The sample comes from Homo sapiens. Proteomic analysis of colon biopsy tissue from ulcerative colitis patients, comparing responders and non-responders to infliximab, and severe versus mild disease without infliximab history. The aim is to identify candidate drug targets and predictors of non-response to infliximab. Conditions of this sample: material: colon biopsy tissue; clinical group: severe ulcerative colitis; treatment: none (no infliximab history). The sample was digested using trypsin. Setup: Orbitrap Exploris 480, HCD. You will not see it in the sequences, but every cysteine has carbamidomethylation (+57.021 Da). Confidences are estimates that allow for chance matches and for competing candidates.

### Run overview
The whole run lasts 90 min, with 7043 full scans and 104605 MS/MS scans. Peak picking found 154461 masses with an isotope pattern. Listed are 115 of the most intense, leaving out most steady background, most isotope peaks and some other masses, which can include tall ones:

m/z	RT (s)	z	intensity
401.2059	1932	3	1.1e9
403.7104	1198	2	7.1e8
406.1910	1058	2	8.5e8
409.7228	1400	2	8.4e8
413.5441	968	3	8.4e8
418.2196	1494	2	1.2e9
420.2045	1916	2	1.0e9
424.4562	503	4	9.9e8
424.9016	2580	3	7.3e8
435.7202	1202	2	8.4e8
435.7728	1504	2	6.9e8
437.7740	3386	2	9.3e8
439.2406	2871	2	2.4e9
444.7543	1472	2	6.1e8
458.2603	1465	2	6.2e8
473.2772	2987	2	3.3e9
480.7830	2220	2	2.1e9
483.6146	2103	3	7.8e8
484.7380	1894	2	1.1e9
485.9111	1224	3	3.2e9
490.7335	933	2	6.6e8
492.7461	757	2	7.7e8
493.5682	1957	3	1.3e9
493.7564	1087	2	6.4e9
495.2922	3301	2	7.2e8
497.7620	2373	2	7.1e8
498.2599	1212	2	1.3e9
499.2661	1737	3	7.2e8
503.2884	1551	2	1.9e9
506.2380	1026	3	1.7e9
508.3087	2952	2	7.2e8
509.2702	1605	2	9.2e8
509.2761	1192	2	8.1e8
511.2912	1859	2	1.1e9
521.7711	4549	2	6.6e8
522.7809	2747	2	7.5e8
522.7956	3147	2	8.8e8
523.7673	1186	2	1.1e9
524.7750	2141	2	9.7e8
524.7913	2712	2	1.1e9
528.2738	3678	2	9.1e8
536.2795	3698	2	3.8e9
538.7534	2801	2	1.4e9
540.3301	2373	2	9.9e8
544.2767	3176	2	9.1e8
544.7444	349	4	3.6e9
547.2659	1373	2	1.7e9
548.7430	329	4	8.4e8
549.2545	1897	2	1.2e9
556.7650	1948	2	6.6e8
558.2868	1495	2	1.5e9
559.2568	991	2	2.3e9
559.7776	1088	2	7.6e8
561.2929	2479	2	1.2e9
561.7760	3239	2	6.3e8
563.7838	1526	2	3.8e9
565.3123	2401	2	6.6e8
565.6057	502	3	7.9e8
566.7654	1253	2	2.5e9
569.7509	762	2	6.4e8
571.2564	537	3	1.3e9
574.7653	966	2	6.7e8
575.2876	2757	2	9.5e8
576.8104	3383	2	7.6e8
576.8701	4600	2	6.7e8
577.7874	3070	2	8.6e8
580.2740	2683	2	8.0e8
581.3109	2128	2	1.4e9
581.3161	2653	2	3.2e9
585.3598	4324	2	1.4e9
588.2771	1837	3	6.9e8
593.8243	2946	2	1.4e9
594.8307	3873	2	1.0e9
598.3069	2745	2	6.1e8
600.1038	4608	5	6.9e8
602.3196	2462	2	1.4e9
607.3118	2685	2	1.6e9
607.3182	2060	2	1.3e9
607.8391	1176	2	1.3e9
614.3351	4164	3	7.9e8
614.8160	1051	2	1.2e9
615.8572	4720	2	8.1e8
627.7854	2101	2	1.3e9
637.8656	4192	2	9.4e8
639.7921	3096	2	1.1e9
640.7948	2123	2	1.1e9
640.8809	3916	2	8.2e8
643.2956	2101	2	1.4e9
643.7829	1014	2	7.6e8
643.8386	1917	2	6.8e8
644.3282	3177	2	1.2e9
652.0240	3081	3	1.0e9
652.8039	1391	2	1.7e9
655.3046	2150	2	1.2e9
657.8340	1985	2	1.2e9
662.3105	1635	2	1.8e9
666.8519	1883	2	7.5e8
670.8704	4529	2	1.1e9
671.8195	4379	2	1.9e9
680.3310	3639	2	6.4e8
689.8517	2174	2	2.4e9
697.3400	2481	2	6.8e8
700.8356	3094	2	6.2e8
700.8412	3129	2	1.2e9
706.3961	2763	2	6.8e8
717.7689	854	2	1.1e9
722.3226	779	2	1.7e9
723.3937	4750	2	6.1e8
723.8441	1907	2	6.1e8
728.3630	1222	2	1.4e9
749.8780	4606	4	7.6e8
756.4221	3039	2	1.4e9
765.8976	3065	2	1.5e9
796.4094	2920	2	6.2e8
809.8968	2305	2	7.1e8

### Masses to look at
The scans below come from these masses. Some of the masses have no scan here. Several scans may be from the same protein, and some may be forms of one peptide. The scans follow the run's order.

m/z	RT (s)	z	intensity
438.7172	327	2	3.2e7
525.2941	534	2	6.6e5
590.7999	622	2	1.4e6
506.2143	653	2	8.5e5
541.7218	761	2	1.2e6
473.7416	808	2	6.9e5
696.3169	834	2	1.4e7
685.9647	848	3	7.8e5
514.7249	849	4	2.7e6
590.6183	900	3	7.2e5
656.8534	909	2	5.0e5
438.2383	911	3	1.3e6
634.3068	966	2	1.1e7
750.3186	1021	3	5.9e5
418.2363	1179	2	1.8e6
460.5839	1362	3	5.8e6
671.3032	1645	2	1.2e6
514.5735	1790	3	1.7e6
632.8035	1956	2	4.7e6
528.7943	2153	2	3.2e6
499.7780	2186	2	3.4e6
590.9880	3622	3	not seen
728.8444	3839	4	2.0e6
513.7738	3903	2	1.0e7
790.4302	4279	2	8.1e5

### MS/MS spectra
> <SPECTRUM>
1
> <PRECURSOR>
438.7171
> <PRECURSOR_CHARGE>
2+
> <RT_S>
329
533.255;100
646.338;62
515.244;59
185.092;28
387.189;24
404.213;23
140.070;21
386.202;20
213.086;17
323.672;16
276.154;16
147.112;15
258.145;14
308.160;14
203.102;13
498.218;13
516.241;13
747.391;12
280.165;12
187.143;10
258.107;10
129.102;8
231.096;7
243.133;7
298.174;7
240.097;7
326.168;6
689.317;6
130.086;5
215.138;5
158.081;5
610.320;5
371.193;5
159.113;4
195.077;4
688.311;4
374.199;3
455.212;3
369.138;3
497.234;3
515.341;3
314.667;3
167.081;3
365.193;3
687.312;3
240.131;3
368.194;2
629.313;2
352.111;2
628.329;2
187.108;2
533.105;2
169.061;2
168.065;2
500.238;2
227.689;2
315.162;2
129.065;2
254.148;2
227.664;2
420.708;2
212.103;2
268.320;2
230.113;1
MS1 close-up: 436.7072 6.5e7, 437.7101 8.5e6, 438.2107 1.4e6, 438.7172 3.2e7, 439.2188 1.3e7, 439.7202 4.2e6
Labelled peaks: 147.11 -> y1; 276.15 -> y2; 404.21 -> y3; 533.26 -> y4; 646.34 -> y5; 323.67 -> y5++; 747.39 -> y6; 374.20 -> y6++; 231.10 -> b2; 129.10 -> y1-H2O; 130.09 -> y1-NH3; 258.15 -> y2-H2O; 386.20 -> y3-H2O; 387.19 -> y3-NH3; 515.24 -> y4-H2O; 628.33 -> y5-H2O; 629.31 -> y5-NH3; 314.67 -> y5-H2O++; 315.16 -> y5-NH3++; 365.19 -> y6-H2O++; 213.09 -> b2-H2O; 326.17 -> b3-H2O; 455.21 -> b4-H2O; 203.10 -> a2; 187.14 -> internal TI-CO; 215.14 -> internal TI; 230.11 -> internal EQ-CO; 240.10 -> internal EQ-H2O; 243.13 -> internal IE; 258.11 -> internal EQ; 371.19 -> internal IEQ
Leading candidate: ETIEQEK
ID confidence: almost certain, 99%
Other possibilities: -
Protein: Thymosin beta-4 (TMSB4X, P62328) (or a close relative)

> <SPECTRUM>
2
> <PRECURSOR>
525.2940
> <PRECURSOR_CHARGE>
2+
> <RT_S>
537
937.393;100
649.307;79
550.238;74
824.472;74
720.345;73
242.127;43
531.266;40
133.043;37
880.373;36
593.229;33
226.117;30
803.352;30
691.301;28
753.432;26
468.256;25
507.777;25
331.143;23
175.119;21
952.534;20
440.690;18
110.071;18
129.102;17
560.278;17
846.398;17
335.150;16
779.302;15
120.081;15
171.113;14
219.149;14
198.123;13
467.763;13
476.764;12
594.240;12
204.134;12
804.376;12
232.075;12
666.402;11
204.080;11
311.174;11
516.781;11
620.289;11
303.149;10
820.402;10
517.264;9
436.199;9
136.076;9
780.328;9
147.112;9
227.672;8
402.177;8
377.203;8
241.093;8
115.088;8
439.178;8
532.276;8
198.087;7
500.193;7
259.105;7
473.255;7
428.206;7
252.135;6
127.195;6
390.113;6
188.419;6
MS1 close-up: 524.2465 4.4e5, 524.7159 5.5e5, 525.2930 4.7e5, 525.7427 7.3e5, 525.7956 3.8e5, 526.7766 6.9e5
Labelled peaks: 175.12 -> y1; 666.40 -> y5; 753.43 -> y6; 824.47 -> y7; 952.53 -> y8; 476.76 -> y8++; 226.12 -> b2; 649.31 -> b6; 467.76 -> y8-H2O++; 468.26 -> y8-NH3++; 198.12 -> a2; 516.78 -> precursor-NH3++; 110.07 -> Imm-H
Leading candidate: PQASHQLLR
ID confidence: almost certain, 99%
Other possibilities: -
Protein: Uroporphyrinogen decarboxylase (UROD, P06132)

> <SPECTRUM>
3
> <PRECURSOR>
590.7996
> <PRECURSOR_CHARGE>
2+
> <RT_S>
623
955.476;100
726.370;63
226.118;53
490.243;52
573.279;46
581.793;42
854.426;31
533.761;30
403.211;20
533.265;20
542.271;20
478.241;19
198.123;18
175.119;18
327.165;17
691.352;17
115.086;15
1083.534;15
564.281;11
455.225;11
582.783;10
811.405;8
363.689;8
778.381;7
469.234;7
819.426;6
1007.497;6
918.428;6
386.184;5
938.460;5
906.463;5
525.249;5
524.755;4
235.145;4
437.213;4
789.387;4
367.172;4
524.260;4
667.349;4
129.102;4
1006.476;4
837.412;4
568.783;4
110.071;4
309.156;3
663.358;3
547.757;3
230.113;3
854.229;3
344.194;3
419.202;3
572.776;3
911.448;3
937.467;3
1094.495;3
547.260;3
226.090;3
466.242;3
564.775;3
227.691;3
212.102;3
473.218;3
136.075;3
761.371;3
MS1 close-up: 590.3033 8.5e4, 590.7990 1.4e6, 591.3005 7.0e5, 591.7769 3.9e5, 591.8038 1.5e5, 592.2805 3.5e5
Labelled peaks: 175.12 -> y1; 403.21 -> y3; 490.24 -> y4; 726.37 -> y6; 363.69 -> y6++; 854.43 -> y7; 955.48 -> y8; 478.24 -> y8++; 1083.53 -> y9; 542.27 -> y9++; 226.12 -> b2; 327.17 -> b3; 455.23 -> b4; 691.35 -> b6; 778.38 -> b7; 1006.48 -> b9; 386.18 -> y3-NH3; 473.22 -> y4-NH3; 419.20 -> y7-NH3++; 937.47 -> y8-H2O; 469.23 -> y8-H2O++; 533.27 -> y9-H2O++; 533.76 -> y9-NH3++; 309.16 -> b3-H2O; 437.21 -> b4-H2O; 198.12 -> a2; 663.36 -> a6; 581.79 -> precursor-H2O++; 212.10 -> internal QT-H2O; 230.11 -> internal QT; 367.17 -> internal TQH; 466.24 -> internal TQHV; 110.07 -> Imm-H
Leading candidate: PQTQHVSPMR
ID confidence: almost certain, 99%
Other possibilities: -
Protein: Elongation factor 1-delta (EEF1D, P29692)

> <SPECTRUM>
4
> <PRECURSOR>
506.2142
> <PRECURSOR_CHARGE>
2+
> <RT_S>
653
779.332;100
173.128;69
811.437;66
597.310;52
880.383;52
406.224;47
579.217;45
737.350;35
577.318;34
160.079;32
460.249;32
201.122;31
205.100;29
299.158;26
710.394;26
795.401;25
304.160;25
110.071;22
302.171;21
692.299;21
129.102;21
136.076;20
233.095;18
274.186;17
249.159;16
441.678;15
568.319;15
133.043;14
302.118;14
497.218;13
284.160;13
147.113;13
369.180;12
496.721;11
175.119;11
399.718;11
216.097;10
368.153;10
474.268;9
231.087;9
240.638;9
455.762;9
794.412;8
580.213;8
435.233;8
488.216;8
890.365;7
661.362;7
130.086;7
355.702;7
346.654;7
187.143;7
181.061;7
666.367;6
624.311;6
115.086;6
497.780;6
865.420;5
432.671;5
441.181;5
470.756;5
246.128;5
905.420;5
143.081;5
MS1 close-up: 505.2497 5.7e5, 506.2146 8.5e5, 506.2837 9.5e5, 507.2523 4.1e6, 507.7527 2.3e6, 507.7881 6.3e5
Labelled peaks: 175.12 -> y1; 304.16 -> y2; 579.22 -> y4; 692.30 -> y5; 346.65 -> y5++; 779.33 -> y6; 880.38 -> y7; 233.10 -> b2; 302.12 -> b3-H2O; 205.10 -> a2; 284.16 -> internal TSI-H2O; 302.17 -> internal TSI; 133.04 -> Imm-C(cam)
Leading candidate: MTSICDER
ID confidence: almost certain, 99%
Other possibilities: -
Protein: ATP-citrate synthase (ACLY, P53396)

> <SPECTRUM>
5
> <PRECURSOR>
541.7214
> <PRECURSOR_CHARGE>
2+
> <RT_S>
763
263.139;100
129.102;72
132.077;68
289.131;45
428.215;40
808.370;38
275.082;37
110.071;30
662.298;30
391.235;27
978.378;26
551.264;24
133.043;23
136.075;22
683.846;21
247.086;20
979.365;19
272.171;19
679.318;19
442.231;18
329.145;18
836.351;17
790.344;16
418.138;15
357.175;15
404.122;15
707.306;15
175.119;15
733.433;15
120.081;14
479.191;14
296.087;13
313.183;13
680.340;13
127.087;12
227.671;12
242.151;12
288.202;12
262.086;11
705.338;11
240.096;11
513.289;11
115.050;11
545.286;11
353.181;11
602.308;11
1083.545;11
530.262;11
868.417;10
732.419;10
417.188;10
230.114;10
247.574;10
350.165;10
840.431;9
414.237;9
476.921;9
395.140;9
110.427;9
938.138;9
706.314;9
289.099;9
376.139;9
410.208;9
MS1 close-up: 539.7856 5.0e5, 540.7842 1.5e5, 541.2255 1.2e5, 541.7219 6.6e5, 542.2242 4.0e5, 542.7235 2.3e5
Labelled peaks: 263.14 -> y2; 391.24 -> y3; 551.26 -> y4; 679.32 -> y5; 808.37 -> y6; 275.08 -> b2; 404.12 -> b3; 662.30 -> y5-NH3; 790.34 -> y6-H2O; 247.09 -> a2; 417.19 -> internal QCK; 418.14 -> internal CEQ; 120.08 -> Imm-F; 133.04 -> Imm-C(cam)
Leading candidate: NCEQCKPF
ID confidence: almost certain, 99%
Other possibilities: -
Protein: Laminin subunit beta-1 (LAMB1, P07942)

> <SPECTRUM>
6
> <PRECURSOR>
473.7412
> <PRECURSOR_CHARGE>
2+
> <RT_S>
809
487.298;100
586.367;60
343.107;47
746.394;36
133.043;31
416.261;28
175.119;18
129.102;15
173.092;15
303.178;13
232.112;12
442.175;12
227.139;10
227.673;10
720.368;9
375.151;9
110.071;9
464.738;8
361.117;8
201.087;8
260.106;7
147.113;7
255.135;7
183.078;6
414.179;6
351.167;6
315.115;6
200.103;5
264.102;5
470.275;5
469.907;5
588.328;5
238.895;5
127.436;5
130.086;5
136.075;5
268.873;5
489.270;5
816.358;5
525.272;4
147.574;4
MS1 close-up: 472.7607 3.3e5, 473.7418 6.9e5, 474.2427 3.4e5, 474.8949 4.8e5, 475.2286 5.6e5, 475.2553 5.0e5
Labelled peaks: 175.12 -> y1; 303.18 -> y2; 416.26 -> y3; 487.30 -> y4; 586.37 -> y5; 746.39 -> y6; 201.09 -> b2; 361.12 -> b3; 470.28 -> y4-NH3; 183.08 -> b2-H2O; 343.11 -> b3-H2O; 442.18 -> b4-H2O; 173.09 -> a2; 464.74 -> precursor-H2O++; 232.11 -> internal CV-CO; 260.11 -> internal CV; 133.04 -> Imm-C(cam)
Leading candidate: EACVALQR
ID confidence: almost certain, 99%
Other possibilities: -
Protein: KN motif and ankyrin repeat domain-containing protein 3 (KANK3, Q6NY19)

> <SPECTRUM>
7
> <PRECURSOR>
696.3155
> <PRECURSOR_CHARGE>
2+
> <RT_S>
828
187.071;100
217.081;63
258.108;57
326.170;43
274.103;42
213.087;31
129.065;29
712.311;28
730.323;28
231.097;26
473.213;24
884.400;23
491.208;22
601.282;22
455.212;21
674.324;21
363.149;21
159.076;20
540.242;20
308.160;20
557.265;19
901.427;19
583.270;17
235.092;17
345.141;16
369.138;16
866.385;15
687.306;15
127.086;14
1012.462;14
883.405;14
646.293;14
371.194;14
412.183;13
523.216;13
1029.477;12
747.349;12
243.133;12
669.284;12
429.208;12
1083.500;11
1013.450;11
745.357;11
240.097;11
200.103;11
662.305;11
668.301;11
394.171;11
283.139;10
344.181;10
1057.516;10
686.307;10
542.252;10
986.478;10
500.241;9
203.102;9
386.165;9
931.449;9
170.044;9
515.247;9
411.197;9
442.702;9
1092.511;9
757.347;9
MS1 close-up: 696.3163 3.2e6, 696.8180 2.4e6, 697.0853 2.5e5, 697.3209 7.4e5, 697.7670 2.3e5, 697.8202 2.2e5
Labelled peaks: 235.09 -> y2; 363.15 -> y4; 491.21 -> y5; 662.31 -> y6; 231.10 -> b2; 344.18 -> b3; 601.28 -> b5; 730.32 -> b6; 901.43 -> b7; 1029.48 -> b8; 515.25 -> b8++; 217.08 -> y2-H2O; 274.10 -> y3-H2O; 345.14 -> y4-H2O; 213.09 -> b2-H2O; 326.17 -> b3-H2O; 455.21 -> b4-H2O; 583.27 -> b5-H2O; 712.31 -> b6-H2O; 883.41 -> b7-H2O; 884.40 -> b7-NH3; 442.70 -> b7-NH3++; 1012.46 -> b8-NH3; 1083.50 -> b9-NH3; 542.25 -> b9-NH3++; 203.10 -> a2; 687.31 -> precursor-H2O++; 129.07 -> internal AG; 159.08 -> internal GE-CO; 187.07 -> internal GE; 200.10 -> internal QA; 240.10 -> internal EQ-H2O; 243.13 -> internal IE; 258.11 -> internal EQ; 371.19 -> internal IEQ; 386.17 -> internal QAGE; 411.20 -> internal QEK(carb)-H2O; 429.21 -> internal QEK(carb); 500.24 -> internal EK(carb)QA; 557.27 -> internal QEK(carb)Q
Leading candidate: ETIEQEK(carb)QAGES
ID confidence: highly likely, 90%
Other possibilities: -
Protein: Thymosin beta-4 (TMSB4X, P62328)

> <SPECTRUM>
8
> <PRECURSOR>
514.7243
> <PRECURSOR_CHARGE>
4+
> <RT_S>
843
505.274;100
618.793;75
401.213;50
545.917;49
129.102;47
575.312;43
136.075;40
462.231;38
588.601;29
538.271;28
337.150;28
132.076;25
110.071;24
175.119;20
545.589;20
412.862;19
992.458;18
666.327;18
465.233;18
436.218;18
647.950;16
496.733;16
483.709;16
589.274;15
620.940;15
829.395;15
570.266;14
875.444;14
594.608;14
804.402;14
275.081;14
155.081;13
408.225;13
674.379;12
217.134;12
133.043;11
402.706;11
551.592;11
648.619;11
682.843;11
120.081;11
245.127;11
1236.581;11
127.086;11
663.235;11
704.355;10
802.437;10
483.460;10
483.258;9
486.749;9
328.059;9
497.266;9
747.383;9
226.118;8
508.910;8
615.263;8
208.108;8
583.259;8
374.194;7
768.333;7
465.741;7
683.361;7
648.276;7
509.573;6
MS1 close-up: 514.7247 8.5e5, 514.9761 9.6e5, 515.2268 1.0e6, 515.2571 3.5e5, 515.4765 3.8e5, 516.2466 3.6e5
Labelled peaks: 175.12 -> y1; 401.21 -> y3; 538.27 -> y4; 666.33 -> y5; 829.40 -> y6; 992.46 -> y7; 496.73 -> y7++; 570.27 -> y8++; 1236.58 -> y9; 618.79 -> y9++; 412.86 -> y9+++; 682.84 -> y10++; 508.91 -> y11+++; 551.59 -> y12+++; 594.61 -> y13+++; 647.95 -> y14+++; 275.08 -> b2; 110.07 -> Imm-H; 120.08 -> Imm-F; 133.04 -> Imm-C(cam); 136.08 -> Imm-Y
Leading candidate: NCEQCKPFYYQHPER
ID confidence: almost certain, 99%
Other possibilities: -
Protein: Laminin subunit beta-1 (LAMB1, P07942)
Apparently also in the isolation window: QPQVLGTER (2+, m/z 514.28): 226.12 -> b2; 462.23 -> y4; 575.31 -> y5; 674.38 -> y6; 802.44 -> y7

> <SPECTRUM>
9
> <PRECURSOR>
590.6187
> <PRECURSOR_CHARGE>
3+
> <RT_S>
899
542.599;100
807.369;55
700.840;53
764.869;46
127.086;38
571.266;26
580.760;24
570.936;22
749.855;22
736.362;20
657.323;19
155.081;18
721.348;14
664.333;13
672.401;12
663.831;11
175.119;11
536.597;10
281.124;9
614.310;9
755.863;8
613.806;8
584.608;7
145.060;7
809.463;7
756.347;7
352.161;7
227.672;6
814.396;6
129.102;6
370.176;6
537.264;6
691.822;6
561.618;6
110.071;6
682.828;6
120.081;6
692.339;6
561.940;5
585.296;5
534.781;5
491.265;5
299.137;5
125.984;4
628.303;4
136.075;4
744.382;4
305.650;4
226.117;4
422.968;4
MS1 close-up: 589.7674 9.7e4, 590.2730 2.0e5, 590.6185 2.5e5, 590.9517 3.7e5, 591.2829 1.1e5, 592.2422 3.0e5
Labelled peaks: 175.12 -> y1; 672.40 -> y6; 809.46 -> y7; 491.27 -> y9++; 534.78 -> y10++; 585.30 -> y11++; 613.81 -> y12++; 657.32 -> y13++; 700.84 -> y14++; 736.36 -> y15++; 764.87 -> y16++; 542.60 -> y17+++; 145.06 -> b2; 299.14 -> b4; 370.18 -> b5; 692.34 -> y14-NH3++; 755.86 -> y16-H2O++; 756.35 -> y16-NH3++; 281.12 -> b4-H2O; 352.16 -> b5-H2O; 584.61 -> precursor-H2O+++; 226.12 -> internal PGA; 110.07 -> Imm-H; 614.31 -> y12++ 13C
Leading candidate: SGPGASSGTSGDHGELVVR
ID confidence: almost certain, 99%
Other possibilities: -
Protein: Elongation factor 1-delta (EEF1D, P29692)

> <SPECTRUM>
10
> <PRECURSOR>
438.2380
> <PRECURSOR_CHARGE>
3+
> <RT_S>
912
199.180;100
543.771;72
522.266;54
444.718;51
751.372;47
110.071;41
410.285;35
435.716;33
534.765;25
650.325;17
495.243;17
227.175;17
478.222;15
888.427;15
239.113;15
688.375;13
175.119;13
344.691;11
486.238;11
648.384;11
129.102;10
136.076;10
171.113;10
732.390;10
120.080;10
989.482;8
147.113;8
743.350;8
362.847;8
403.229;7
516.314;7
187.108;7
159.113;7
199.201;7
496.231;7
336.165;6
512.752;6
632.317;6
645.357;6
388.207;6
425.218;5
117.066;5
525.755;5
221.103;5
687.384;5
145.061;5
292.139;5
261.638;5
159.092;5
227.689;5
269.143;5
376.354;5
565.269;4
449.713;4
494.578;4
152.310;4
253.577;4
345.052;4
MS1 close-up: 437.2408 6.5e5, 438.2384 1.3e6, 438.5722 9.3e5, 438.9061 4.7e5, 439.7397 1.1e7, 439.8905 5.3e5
Labelled peaks: 175.12 -> y1; 425.22 -> y3; 522.27 -> y4; 261.64 -> y4++; 650.33 -> y5; 751.37 -> y6; 888.43 -> y7; 444.72 -> y7++; 989.48 -> y8; 495.24 -> y8++; 543.77 -> y9++; 362.85 -> y9+++; 227.18 -> b2; 632.32 -> y5-H2O; 435.72 -> y7-H2O++; 486.24 -> y8-H2O++; 534.77 -> y9-H2O++; 199.18 -> a2; 221.10 -> internal TH-H2O; 239.11 -> internal TH; 336.17 -> internal PTH; 565.27 -> internal PTHTQ; 110.07 -> Imm-H; 136.08 -> Imm-Y
Leading candidate: LIPTHTQPSYR
ID confidence: almost certain, 99%
Other possibilities: -
Protein: Low affinity immunoglobulin gamma Fc region receptor II-a (FCGR2A, P12318) (or a close relative)

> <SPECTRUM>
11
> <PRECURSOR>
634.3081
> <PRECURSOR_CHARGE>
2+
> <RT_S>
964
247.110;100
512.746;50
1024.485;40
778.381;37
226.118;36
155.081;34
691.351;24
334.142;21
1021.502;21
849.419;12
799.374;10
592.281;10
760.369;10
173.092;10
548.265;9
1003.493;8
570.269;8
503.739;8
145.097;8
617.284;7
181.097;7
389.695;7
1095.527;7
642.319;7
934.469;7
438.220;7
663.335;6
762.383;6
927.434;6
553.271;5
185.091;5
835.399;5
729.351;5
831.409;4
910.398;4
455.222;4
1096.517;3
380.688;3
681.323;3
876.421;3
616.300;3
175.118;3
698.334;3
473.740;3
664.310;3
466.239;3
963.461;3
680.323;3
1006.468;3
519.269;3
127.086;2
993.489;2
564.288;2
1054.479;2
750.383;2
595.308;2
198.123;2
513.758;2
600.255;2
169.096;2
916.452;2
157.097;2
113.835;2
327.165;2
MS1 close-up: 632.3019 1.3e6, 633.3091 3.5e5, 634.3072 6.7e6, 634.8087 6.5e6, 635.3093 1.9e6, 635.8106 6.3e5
Labelled peaks: 247.11 -> y2; 334.14 -> y3; 570.27 -> y5; 799.37 -> y7; 927.43 -> y8; 1024.49 -> y9; 512.75 -> y9++; 1095.53 -> y10; 548.27 -> y10++; 173.09 -> b2; 835.40 -> b8; 934.47 -> b9; 1021.50 -> b10; 680.32 -> y6-H2O; 910.40 -> y8-NH3; 1006.47 -> y9-H2O; 503.74 -> y9-H2O++; 155.08 -> b2-H2O; 226.12 -> b3-H2O; 681.32 -> b7-NH3; 916.45 -> b9-H2O; 1003.49 -> b10-H2O; 145.10 -> a2; 157.10 -> internal SP-CO; 169.10 -> internal AP; 185.09 -> internal SP; 327.17 -> internal PQT; 455.22 -> internal PQTQ; 466.24 -> internal TQHV; 592.28 -> internal PQTQH; 691.35 -> internal PQTQHV
Leading candidate: ATAPQTQHVSPM
ID confidence: almost certain, 99%
Other possibilities: -
Protein: Elongation factor 1-delta (EEF1D, P29692)

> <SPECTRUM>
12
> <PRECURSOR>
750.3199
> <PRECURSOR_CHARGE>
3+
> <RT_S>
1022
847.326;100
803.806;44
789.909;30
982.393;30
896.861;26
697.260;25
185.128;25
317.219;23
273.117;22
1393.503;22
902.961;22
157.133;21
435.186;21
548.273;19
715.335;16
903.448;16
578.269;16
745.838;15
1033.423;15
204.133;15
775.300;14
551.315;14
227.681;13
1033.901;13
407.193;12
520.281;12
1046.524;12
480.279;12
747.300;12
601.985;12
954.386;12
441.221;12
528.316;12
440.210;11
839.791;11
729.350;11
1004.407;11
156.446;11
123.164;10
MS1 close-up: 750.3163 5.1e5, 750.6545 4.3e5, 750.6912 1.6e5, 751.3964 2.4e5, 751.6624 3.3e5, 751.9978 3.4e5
Labelled peaks: 578.27 -> y5; 715.34 -> y6; 1393.50 -> y11; 697.26 -> y11++; 775.30 -> y13++; 803.81 -> y14++; 847.33 -> y15++; 896.86 -> y16++; 982.39 -> y18++; 185.13 -> b2; 440.21 -> b5-NH3; 157.13 -> a2; 273.12 -> internal TGN
Leading candidate: LATGNVSGGVCDDCQHNTMGR
ID confidence: highly likely, 90%
Other possibilities: -
Protein: Laminin subunit beta-1 (LAMB1, P07942)

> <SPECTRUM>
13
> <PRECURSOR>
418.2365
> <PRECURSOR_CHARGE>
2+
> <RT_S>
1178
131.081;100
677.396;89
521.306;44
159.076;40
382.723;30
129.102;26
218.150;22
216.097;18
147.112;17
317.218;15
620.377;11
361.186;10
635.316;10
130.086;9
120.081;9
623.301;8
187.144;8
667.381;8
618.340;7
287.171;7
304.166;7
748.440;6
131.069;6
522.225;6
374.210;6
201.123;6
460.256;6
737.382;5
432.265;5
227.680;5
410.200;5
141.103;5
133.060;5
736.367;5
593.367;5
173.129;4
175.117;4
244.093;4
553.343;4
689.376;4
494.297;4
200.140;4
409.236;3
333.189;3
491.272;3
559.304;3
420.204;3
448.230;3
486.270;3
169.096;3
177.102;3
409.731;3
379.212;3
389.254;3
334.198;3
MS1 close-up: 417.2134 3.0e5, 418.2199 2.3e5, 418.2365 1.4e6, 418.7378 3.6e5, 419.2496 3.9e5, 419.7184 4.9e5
Labelled peaks: 147.11 -> y1; 218.15 -> y2; 317.22 -> y3; 521.31 -> y5; 620.38 -> y6; 677.40 -> y7; 748.44 -> y8; 159.08 -> b2; 216.10 -> b3; 129.10 -> y1-H2O; 130.09 -> y1-NH3; 200.14 -> y2-H2O; 201.12 -> y2-NH3; 131.08 -> a2; 409.24 -> precursor-H2O++; 304.17 -> internal VGF; 361.19 -> internal GVGF; 120.08 -> Imm-F
Leading candidate: SAGVGFVAK
ID confidence: almost certain, 99%
Other possibilities: -
Protein: Leukotriene B4 receptor 1 (LTB4R, Q15722)

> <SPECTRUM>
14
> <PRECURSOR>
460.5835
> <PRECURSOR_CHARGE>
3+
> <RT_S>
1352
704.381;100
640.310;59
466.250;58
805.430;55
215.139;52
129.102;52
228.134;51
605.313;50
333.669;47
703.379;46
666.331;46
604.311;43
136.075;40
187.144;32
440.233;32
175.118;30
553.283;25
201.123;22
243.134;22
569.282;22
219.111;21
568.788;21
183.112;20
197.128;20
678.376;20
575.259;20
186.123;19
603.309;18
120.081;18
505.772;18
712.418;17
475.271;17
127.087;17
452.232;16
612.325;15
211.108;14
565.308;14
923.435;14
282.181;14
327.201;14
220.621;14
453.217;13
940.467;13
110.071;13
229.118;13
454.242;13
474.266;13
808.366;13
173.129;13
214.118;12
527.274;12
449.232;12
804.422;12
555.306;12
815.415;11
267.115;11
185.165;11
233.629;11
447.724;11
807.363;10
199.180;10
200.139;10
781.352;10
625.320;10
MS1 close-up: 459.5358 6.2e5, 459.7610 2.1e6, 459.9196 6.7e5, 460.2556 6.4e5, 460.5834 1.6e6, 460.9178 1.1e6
Labelled peaks: no assignments
Leading candidate: no peptide assigned

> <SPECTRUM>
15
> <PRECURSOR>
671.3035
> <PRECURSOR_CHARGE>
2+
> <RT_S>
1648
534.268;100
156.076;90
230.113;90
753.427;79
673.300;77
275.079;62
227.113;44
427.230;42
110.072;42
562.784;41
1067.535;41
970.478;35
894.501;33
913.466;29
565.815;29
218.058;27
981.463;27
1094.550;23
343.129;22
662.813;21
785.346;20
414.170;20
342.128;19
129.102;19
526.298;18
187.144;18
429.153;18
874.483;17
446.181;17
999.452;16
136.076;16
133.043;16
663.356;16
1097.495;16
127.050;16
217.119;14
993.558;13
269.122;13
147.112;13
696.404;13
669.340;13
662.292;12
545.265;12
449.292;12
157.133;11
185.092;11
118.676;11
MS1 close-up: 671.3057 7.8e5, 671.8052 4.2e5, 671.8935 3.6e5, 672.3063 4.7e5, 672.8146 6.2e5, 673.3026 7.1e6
Labelled peaks: 156.08 -> y1; 227.11 -> y2; 427.23 -> y4; 526.30 -> y5; 696.40 -> y7; 753.43 -> y8; 913.47 -> y9; 970.48 -> y10; 1067.54 -> y11; 534.27 -> y11++; 562.78 -> y12++; 218.06 -> b2; 275.08 -> b3; 429.15 -> b5; 1097.50 -> b12-H2O; 133.04 -> a1; 662.29 -> precursor-H2O++; 269.12 -> internal GGPG; 110.07 -> Imm-H
Leading candidate: CGGPGCGGLVTVAH
ID confidence: almost certain, 99%
Other possibilities: -
Protein: Laminin subunit beta-1 (LAMB1, P07942)

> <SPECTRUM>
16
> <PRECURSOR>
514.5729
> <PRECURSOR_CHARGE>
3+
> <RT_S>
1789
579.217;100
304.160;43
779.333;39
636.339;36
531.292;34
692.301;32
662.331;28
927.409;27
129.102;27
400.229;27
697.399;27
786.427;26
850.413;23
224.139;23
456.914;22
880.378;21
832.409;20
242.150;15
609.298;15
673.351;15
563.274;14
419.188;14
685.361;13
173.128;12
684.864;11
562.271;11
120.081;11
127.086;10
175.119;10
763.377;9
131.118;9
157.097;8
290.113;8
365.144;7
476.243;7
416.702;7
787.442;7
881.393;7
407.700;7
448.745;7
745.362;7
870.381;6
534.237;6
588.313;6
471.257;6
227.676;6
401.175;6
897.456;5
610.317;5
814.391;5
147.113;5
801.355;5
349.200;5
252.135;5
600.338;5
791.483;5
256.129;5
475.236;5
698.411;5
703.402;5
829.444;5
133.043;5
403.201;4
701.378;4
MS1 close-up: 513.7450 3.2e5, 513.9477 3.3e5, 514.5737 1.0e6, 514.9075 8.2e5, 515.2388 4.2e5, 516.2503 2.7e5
Relative to scan 4, this peptide measures about 530.28 Da heavier. Recurring here: that scan's y1, y2, y4, y5, y6 and y7. Moved by the same mass: scan 4's b2 to 763.38 (b7 here).
Labelled peaks: 175.12 -> y1; 304.16 -> y2; 419.19 -> y3; 579.22 -> y4; 290.11 -> y4++; 692.30 -> y5; 779.33 -> y6; 880.38 -> y7; 531.29 -> b5; 662.33 -> b6; 763.38 -> b7; 850.41 -> b8; 562.27 -> b10++; 401.18 -> y3-H2O; 745.36 -> b7-H2O; 832.41 -> b8-H2O; 416.70 -> b8-H2O++; 256.13 -> internal PAS; 534.24 -> internal PASFM; 120.08 -> Imm-F; 133.04 -> Imm-C(cam)
Leading candidate: KPASFMTSICDER
ID confidence: almost certain, 99%
Other possibilities: -
Protein: ATP-citrate synthase (ACLY, P53396)

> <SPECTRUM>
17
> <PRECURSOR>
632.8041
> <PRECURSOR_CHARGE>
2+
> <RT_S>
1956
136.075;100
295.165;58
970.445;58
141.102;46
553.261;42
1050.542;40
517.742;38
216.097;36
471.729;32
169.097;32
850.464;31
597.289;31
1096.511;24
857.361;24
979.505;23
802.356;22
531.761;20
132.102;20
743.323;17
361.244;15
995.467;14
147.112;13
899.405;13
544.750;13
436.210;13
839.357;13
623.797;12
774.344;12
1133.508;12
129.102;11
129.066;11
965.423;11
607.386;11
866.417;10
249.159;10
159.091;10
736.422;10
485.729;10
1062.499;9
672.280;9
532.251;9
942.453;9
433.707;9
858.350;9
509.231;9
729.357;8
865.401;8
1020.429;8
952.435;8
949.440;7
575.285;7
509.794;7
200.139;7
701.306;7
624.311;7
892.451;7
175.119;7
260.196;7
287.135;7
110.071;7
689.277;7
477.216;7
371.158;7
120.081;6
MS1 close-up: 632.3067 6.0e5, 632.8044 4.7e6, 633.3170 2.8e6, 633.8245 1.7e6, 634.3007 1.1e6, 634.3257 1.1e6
Labelled peaks: 132.10 -> y1; 295.17 -> y2; 995.47 -> y8; 1096.51 -> y9; 597.29 -> y10++; 169.10 -> b2; 743.32 -> b7; 857.36 -> b8; 970.45 -> b9; 485.73 -> b9++; 1133.51 -> b10; 839.36 -> b8-H2O; 952.44 -> b9-H2O; 477.22 -> b9-NH3++; 141.10 -> a2; 942.45 -> a9; 623.80 -> precursor-H2O++; 672.28 -> internal PTDDDK; 136.08 -> Imm-Y
Leading candidate: APTDDDKNIYL
ID confidence: almost certain, 99%
Other possibilities: -
Protein: Low affinity immunoglobulin gamma Fc region receptor II-a (FCGR2A, P12318) (or a close relative)

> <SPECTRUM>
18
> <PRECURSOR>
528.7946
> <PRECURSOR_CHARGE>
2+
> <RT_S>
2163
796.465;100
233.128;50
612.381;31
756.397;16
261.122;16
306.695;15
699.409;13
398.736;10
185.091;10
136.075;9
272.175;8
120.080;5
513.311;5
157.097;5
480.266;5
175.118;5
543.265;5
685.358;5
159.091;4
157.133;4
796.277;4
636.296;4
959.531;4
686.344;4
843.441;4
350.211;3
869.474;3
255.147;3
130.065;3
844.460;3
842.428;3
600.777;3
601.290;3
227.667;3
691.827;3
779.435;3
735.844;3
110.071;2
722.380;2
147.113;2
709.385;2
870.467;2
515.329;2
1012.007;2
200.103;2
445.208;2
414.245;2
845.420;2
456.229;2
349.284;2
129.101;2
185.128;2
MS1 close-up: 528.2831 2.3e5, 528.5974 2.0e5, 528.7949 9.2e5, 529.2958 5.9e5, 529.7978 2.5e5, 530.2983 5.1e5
Labelled peaks: 175.12 -> y1; 515.33 -> y5; 612.38 -> y6; 306.70 -> y6++; 699.41 -> y7; 350.21 -> y7++; 796.47 -> y8; 398.74 -> y8++; 959.53 -> y9; 480.27 -> y9++; 261.12 -> b2; 445.21 -> b4; 779.44 -> y8-NH3; 233.13 -> a2; 157.10 -> internal PS-CO; 185.09 -> internal PS; 136.08 -> Imm-Y
Leading candidate: PYPSPGAVLR
ID confidence: almost certain, 99%
Other possibilities: -
Protein: Polyglutamine-binding protein 1 (PQBP1, O60828)

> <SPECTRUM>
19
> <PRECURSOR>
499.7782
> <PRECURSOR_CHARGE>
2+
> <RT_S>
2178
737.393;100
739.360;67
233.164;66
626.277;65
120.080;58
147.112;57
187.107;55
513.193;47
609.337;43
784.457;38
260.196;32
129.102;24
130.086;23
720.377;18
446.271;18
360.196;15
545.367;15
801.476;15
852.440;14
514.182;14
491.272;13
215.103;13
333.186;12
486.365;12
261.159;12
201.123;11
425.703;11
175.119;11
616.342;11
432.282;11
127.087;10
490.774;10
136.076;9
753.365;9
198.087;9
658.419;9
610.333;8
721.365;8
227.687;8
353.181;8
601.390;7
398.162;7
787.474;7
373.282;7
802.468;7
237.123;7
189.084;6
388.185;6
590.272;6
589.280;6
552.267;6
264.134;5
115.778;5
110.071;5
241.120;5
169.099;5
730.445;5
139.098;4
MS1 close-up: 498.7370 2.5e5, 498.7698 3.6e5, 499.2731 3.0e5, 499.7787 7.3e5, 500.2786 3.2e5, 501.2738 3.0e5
Labelled peaks: 147.11 -> y1; 260.20 -> y2; 373.28 -> y3; 486.37 -> y4; 601.39 -> y5; 801.48 -> y7; 198.09 -> b2; 398.16 -> b4; 513.19 -> b5; 626.28 -> b6; 739.36 -> b7; 852.44 -> b8; 129.10 -> y1-H2O; 130.09 -> y1-NH3; 490.77 -> precursor-H2O++; 491.27 -> precursor-NH3++
Leading candidate: QS(-h2o)AEDILLK
ID confidence: highly likely, 85%
Other possibilities: -
Protein: Laminin subunit beta-1 (LAMB1, P07942)

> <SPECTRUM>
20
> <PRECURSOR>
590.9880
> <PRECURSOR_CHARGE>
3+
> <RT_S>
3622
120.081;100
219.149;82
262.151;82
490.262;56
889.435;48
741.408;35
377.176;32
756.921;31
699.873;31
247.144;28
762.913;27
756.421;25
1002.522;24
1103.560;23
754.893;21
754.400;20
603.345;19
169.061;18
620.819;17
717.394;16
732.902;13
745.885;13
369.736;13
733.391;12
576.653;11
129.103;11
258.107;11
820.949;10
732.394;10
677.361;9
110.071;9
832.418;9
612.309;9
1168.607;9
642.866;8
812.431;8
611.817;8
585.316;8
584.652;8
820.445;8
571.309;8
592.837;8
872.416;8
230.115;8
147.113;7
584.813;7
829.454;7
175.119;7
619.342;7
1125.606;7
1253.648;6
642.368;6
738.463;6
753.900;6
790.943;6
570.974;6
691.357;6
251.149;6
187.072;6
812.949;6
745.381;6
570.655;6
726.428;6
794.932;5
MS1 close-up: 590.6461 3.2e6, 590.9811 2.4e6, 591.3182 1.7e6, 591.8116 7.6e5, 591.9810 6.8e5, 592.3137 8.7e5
Labelled peaks: 175.12 -> y1; 262.15 -> y2; 377.18 -> y3; 490.26 -> y4; 603.35 -> y5; 717.39 -> y6; 832.42 -> y7; 889.44 -> y8; 1002.52 -> y9; 1103.56 -> y10; 620.82 -> y11++; 677.36 -> y12++; 762.91 -> y13++; 812.43 -> y14++; 247.14 -> b2; 1168.61 -> b10; 584.81 -> b10++; 872.42 -> y8-NH3; 611.82 -> y11-H2O++; 612.31 -> y11-NH3++; 753.90 -> y13-H2O++; 754.40 -> y13-NH3++; 219.15 -> a2; 585.32 -> precursor-NH3+++; 251.15 -> internal LH; 110.07 -> Imm-H; 120.08 -> Imm-F
Leading candidate: FVK(carb)LHTLGDNLLDSR
ID confidence: highly likely, 90%
Other possibilities: -
Protein: Laminin subunit beta-1 (LAMB1, P07942)

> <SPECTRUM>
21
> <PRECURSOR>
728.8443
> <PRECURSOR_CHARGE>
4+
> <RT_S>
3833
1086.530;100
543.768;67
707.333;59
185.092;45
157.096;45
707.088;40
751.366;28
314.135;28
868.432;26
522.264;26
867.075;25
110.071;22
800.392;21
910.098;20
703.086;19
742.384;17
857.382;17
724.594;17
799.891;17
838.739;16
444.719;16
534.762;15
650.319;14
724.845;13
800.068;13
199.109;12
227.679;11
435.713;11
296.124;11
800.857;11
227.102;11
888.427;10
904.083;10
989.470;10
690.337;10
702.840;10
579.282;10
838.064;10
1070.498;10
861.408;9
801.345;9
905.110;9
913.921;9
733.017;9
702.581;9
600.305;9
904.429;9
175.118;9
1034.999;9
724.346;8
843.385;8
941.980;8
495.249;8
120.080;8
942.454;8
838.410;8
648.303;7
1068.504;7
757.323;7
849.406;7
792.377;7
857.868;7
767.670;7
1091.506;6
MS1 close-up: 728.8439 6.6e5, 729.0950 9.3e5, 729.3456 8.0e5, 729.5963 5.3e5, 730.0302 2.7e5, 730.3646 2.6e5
Compared with scan 10, this peptide measures about 1599.66 Da heavier. The peaks in common include scan 10's y4, y5, y6, y7, y7++, y8, y8++ and y9++.
Labelled peaks: 175.12 -> y1; 522.26 -> y4; 650.32 -> y5; 751.37 -> y6; 888.43 -> y7; 444.72 -> y7++; 989.47 -> y8; 495.25 -> y8++; 1086.53 -> y9; 543.77 -> y9++; 600.31 -> y10++; 742.38 -> y13++; 799.89 -> y14++; 868.43 -> y15++; 579.28 -> y15+++; 941.98 -> y16++; 1035.00 -> y17++; 690.34 -> y17+++; 733.02 -> y18+++; 838.06 -> y21+++; 867.08 -> y22+++; 910.10 -> y23+++; 942.45 -> y24+++; 707.09 -> y24++++; 185.09 -> b2; 314.14 -> b3; 857.38 -> b15++; 913.92 -> b16++; 435.71 -> y7-H2O++; 1068.50 -> y9-H2O; 534.76 -> y9-H2O++; 296.12 -> b3-H2O; 157.10 -> a2; 724.35 -> precursor-H2O++++; 724.59 -> precursor-NH3++++; 199.11 -> internal PT; 227.10 -> internal PE; 110.07 -> Imm-H; 120.08 -> Imm-F; 707.33 -> y24++++ 13C; 724.85 -> precursor-NH3++++ 13C; 800.39 -> y14++ 13C
Leading candidate: SPESDSIQWFHN(deam)GNLIPTHTQPSYR
ID confidence: almost certain, 98%
Other possibilities: -
Protein: Low affinity immunoglobulin gamma Fc region receptor II-a (FCGR2A, P12318) (or a close relative)

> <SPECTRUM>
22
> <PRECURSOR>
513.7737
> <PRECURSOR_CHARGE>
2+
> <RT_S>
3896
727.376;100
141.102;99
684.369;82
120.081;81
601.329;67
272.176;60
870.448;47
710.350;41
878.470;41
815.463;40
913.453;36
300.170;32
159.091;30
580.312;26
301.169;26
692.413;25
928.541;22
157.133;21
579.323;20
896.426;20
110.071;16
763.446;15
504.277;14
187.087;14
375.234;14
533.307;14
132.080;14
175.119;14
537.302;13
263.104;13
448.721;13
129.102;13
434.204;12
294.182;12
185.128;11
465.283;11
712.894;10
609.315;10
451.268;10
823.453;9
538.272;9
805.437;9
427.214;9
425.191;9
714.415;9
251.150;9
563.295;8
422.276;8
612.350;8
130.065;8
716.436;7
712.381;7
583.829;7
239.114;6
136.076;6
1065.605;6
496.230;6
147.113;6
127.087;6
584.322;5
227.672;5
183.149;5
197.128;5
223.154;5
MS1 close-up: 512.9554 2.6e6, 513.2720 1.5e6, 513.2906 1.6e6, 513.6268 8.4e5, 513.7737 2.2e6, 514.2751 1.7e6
Labelled peaks: 147.11 -> y1; 294.18 -> y2; 465.28 -> y3; 580.31 -> y4; 727.38 -> y5; 913.45 -> y6; 300.17 -> b2; 129.10 -> y1-H2O; 710.35 -> y5-NH3; 896.43 -> y6-NH3; 448.72 -> y6-NH3++; 272.18 -> a2; 434.20 -> internal FDK(carb); 120.08 -> Imm-F; 159.09 -> Imm-W
Leading candidate: IWFDK(carb)FK
ID confidence: highly likely, 90%
Other possibilities: -
Protein: Elongation factor 1-delta (EEF1D, P29692)

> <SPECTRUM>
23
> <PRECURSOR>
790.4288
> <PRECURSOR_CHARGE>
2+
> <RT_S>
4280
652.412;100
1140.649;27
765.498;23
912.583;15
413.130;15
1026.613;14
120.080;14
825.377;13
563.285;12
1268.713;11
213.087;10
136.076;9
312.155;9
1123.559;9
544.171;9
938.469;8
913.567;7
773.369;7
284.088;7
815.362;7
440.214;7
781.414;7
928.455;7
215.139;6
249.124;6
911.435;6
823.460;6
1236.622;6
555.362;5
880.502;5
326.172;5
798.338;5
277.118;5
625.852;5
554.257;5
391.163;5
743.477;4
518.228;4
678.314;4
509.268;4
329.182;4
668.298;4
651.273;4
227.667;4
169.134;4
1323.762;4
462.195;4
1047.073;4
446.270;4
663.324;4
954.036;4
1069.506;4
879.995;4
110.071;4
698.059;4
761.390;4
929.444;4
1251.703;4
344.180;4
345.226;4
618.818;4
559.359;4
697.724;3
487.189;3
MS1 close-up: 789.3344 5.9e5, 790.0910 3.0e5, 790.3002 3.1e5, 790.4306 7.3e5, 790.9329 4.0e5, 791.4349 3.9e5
Labelled peaks: 345.23 -> y3; 555.36 -> y5; 652.41 -> y6; 765.50 -> y7; 912.58 -> y8; 1026.61 -> y9; 1140.65 -> y10; 1268.71 -> y11; 213.09 -> b2; 312.16 -> b3; 440.21 -> b4; 554.26 -> b5; 668.30 -> b6; 815.36 -> b7; 928.46 -> b8; 1251.70 -> y11-NH3; 651.27 -> b6-NH3; 798.34 -> b7-NH3; 911.44 -> b8-NH3; 120.08 -> Imm-F
Leading candidate: DPVQNNFIPPIVAR
ID confidence: almost certain, 99%
Other possibilities: -
Protein: Discoidin, CUB and LCCL domain-containing protein 1 (DCBLD1, Q8N8Z6)

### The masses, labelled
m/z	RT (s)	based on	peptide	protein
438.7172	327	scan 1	ETIEQEK	TMSB4X (or a close relative)
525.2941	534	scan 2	PQASHQLLR	UROD
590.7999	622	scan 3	PQTQHVSPMR	EEF1D
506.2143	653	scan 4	MTSICDER	ACLY
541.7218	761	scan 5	NCEQCKPF	LAMB1
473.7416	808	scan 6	EACVALQR	KANK3
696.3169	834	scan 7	ETIEQEK(carb)QAGES	TMSB4X
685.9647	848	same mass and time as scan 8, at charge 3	NCEQCKPFYYQHPER	LAMB1
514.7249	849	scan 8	NCEQCKPFYYQHPER	LAMB1
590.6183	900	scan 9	SGPGASSGTSGDHGELVVR	EEF1D
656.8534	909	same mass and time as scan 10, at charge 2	LIPTHTQPSYR	FCGR2A (or a close relative)
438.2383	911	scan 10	LIPTHTQPSYR	FCGR2A (or a close relative)
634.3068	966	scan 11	ATAPQTQHVSPM	EEF1D
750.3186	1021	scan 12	LATGNVSGGVCDDCQHNTMGR	LAMB1
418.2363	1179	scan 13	SAGVGFVAK	LTB4R
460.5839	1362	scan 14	unassigned	-
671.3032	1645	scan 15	CGGPGCGGLVTVAH	LAMB1
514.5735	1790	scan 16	KPASFMTSICDER	ACLY
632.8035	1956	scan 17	APTDDDKNIYL	FCGR2A (or a close relative)
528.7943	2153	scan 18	PYPSPGAVLR	PQBP1
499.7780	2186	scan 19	QS(-h2o)AEDILLK	LAMB1
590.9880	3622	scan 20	FVK(carb)LHTLGDNLLDSR	LAMB1
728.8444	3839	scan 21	SPESDSIQWFHN(deam)GNLIPTHTQPSYR	FCGR2A (or a close relative)
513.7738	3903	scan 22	IWFDK(carb)FK	EEF1D
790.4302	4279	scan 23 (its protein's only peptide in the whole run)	DPVQNNFIPPIVAR	DCBLD1 (rests on one peptide)

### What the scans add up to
- Scans 1 and 7: 2 peptides of Thymosin beta-4 (TMSB4X, P62328). These scans cover residues 33-44 of its 44 residues. 1 of the peptides could also come from a close relative.
- Scans 3, 9, 11 and 22: 4 peptides of Elongation factor 1-delta (EEF1D, P29692). These scans cover residues 11-17, 65-83 and 124-136 of its 281 residues.
- Scans 4 and 16: 2 peptides of ATP-citrate synthase (ACLY, P53396). These scans cover residues 836-848 of its 1101 residues.
- Scans 5, 8, 12, 15, 19 and 20: 6 peptides of Laminin subunit beta-1 (LAMB1, P07942). These scans cover residues 237-251, 352-387, 1425-1438 and 1477-1485 of its 1786 residues.
- Scans 10, 17 and 21: 3 peptides of Low affinity immunoglobulin gamma Fc region receptor II-a (FCGR2A, P12318). These scans cover residues 67-91 and 295-305 of its 317 residues. Each could also come from a close relative.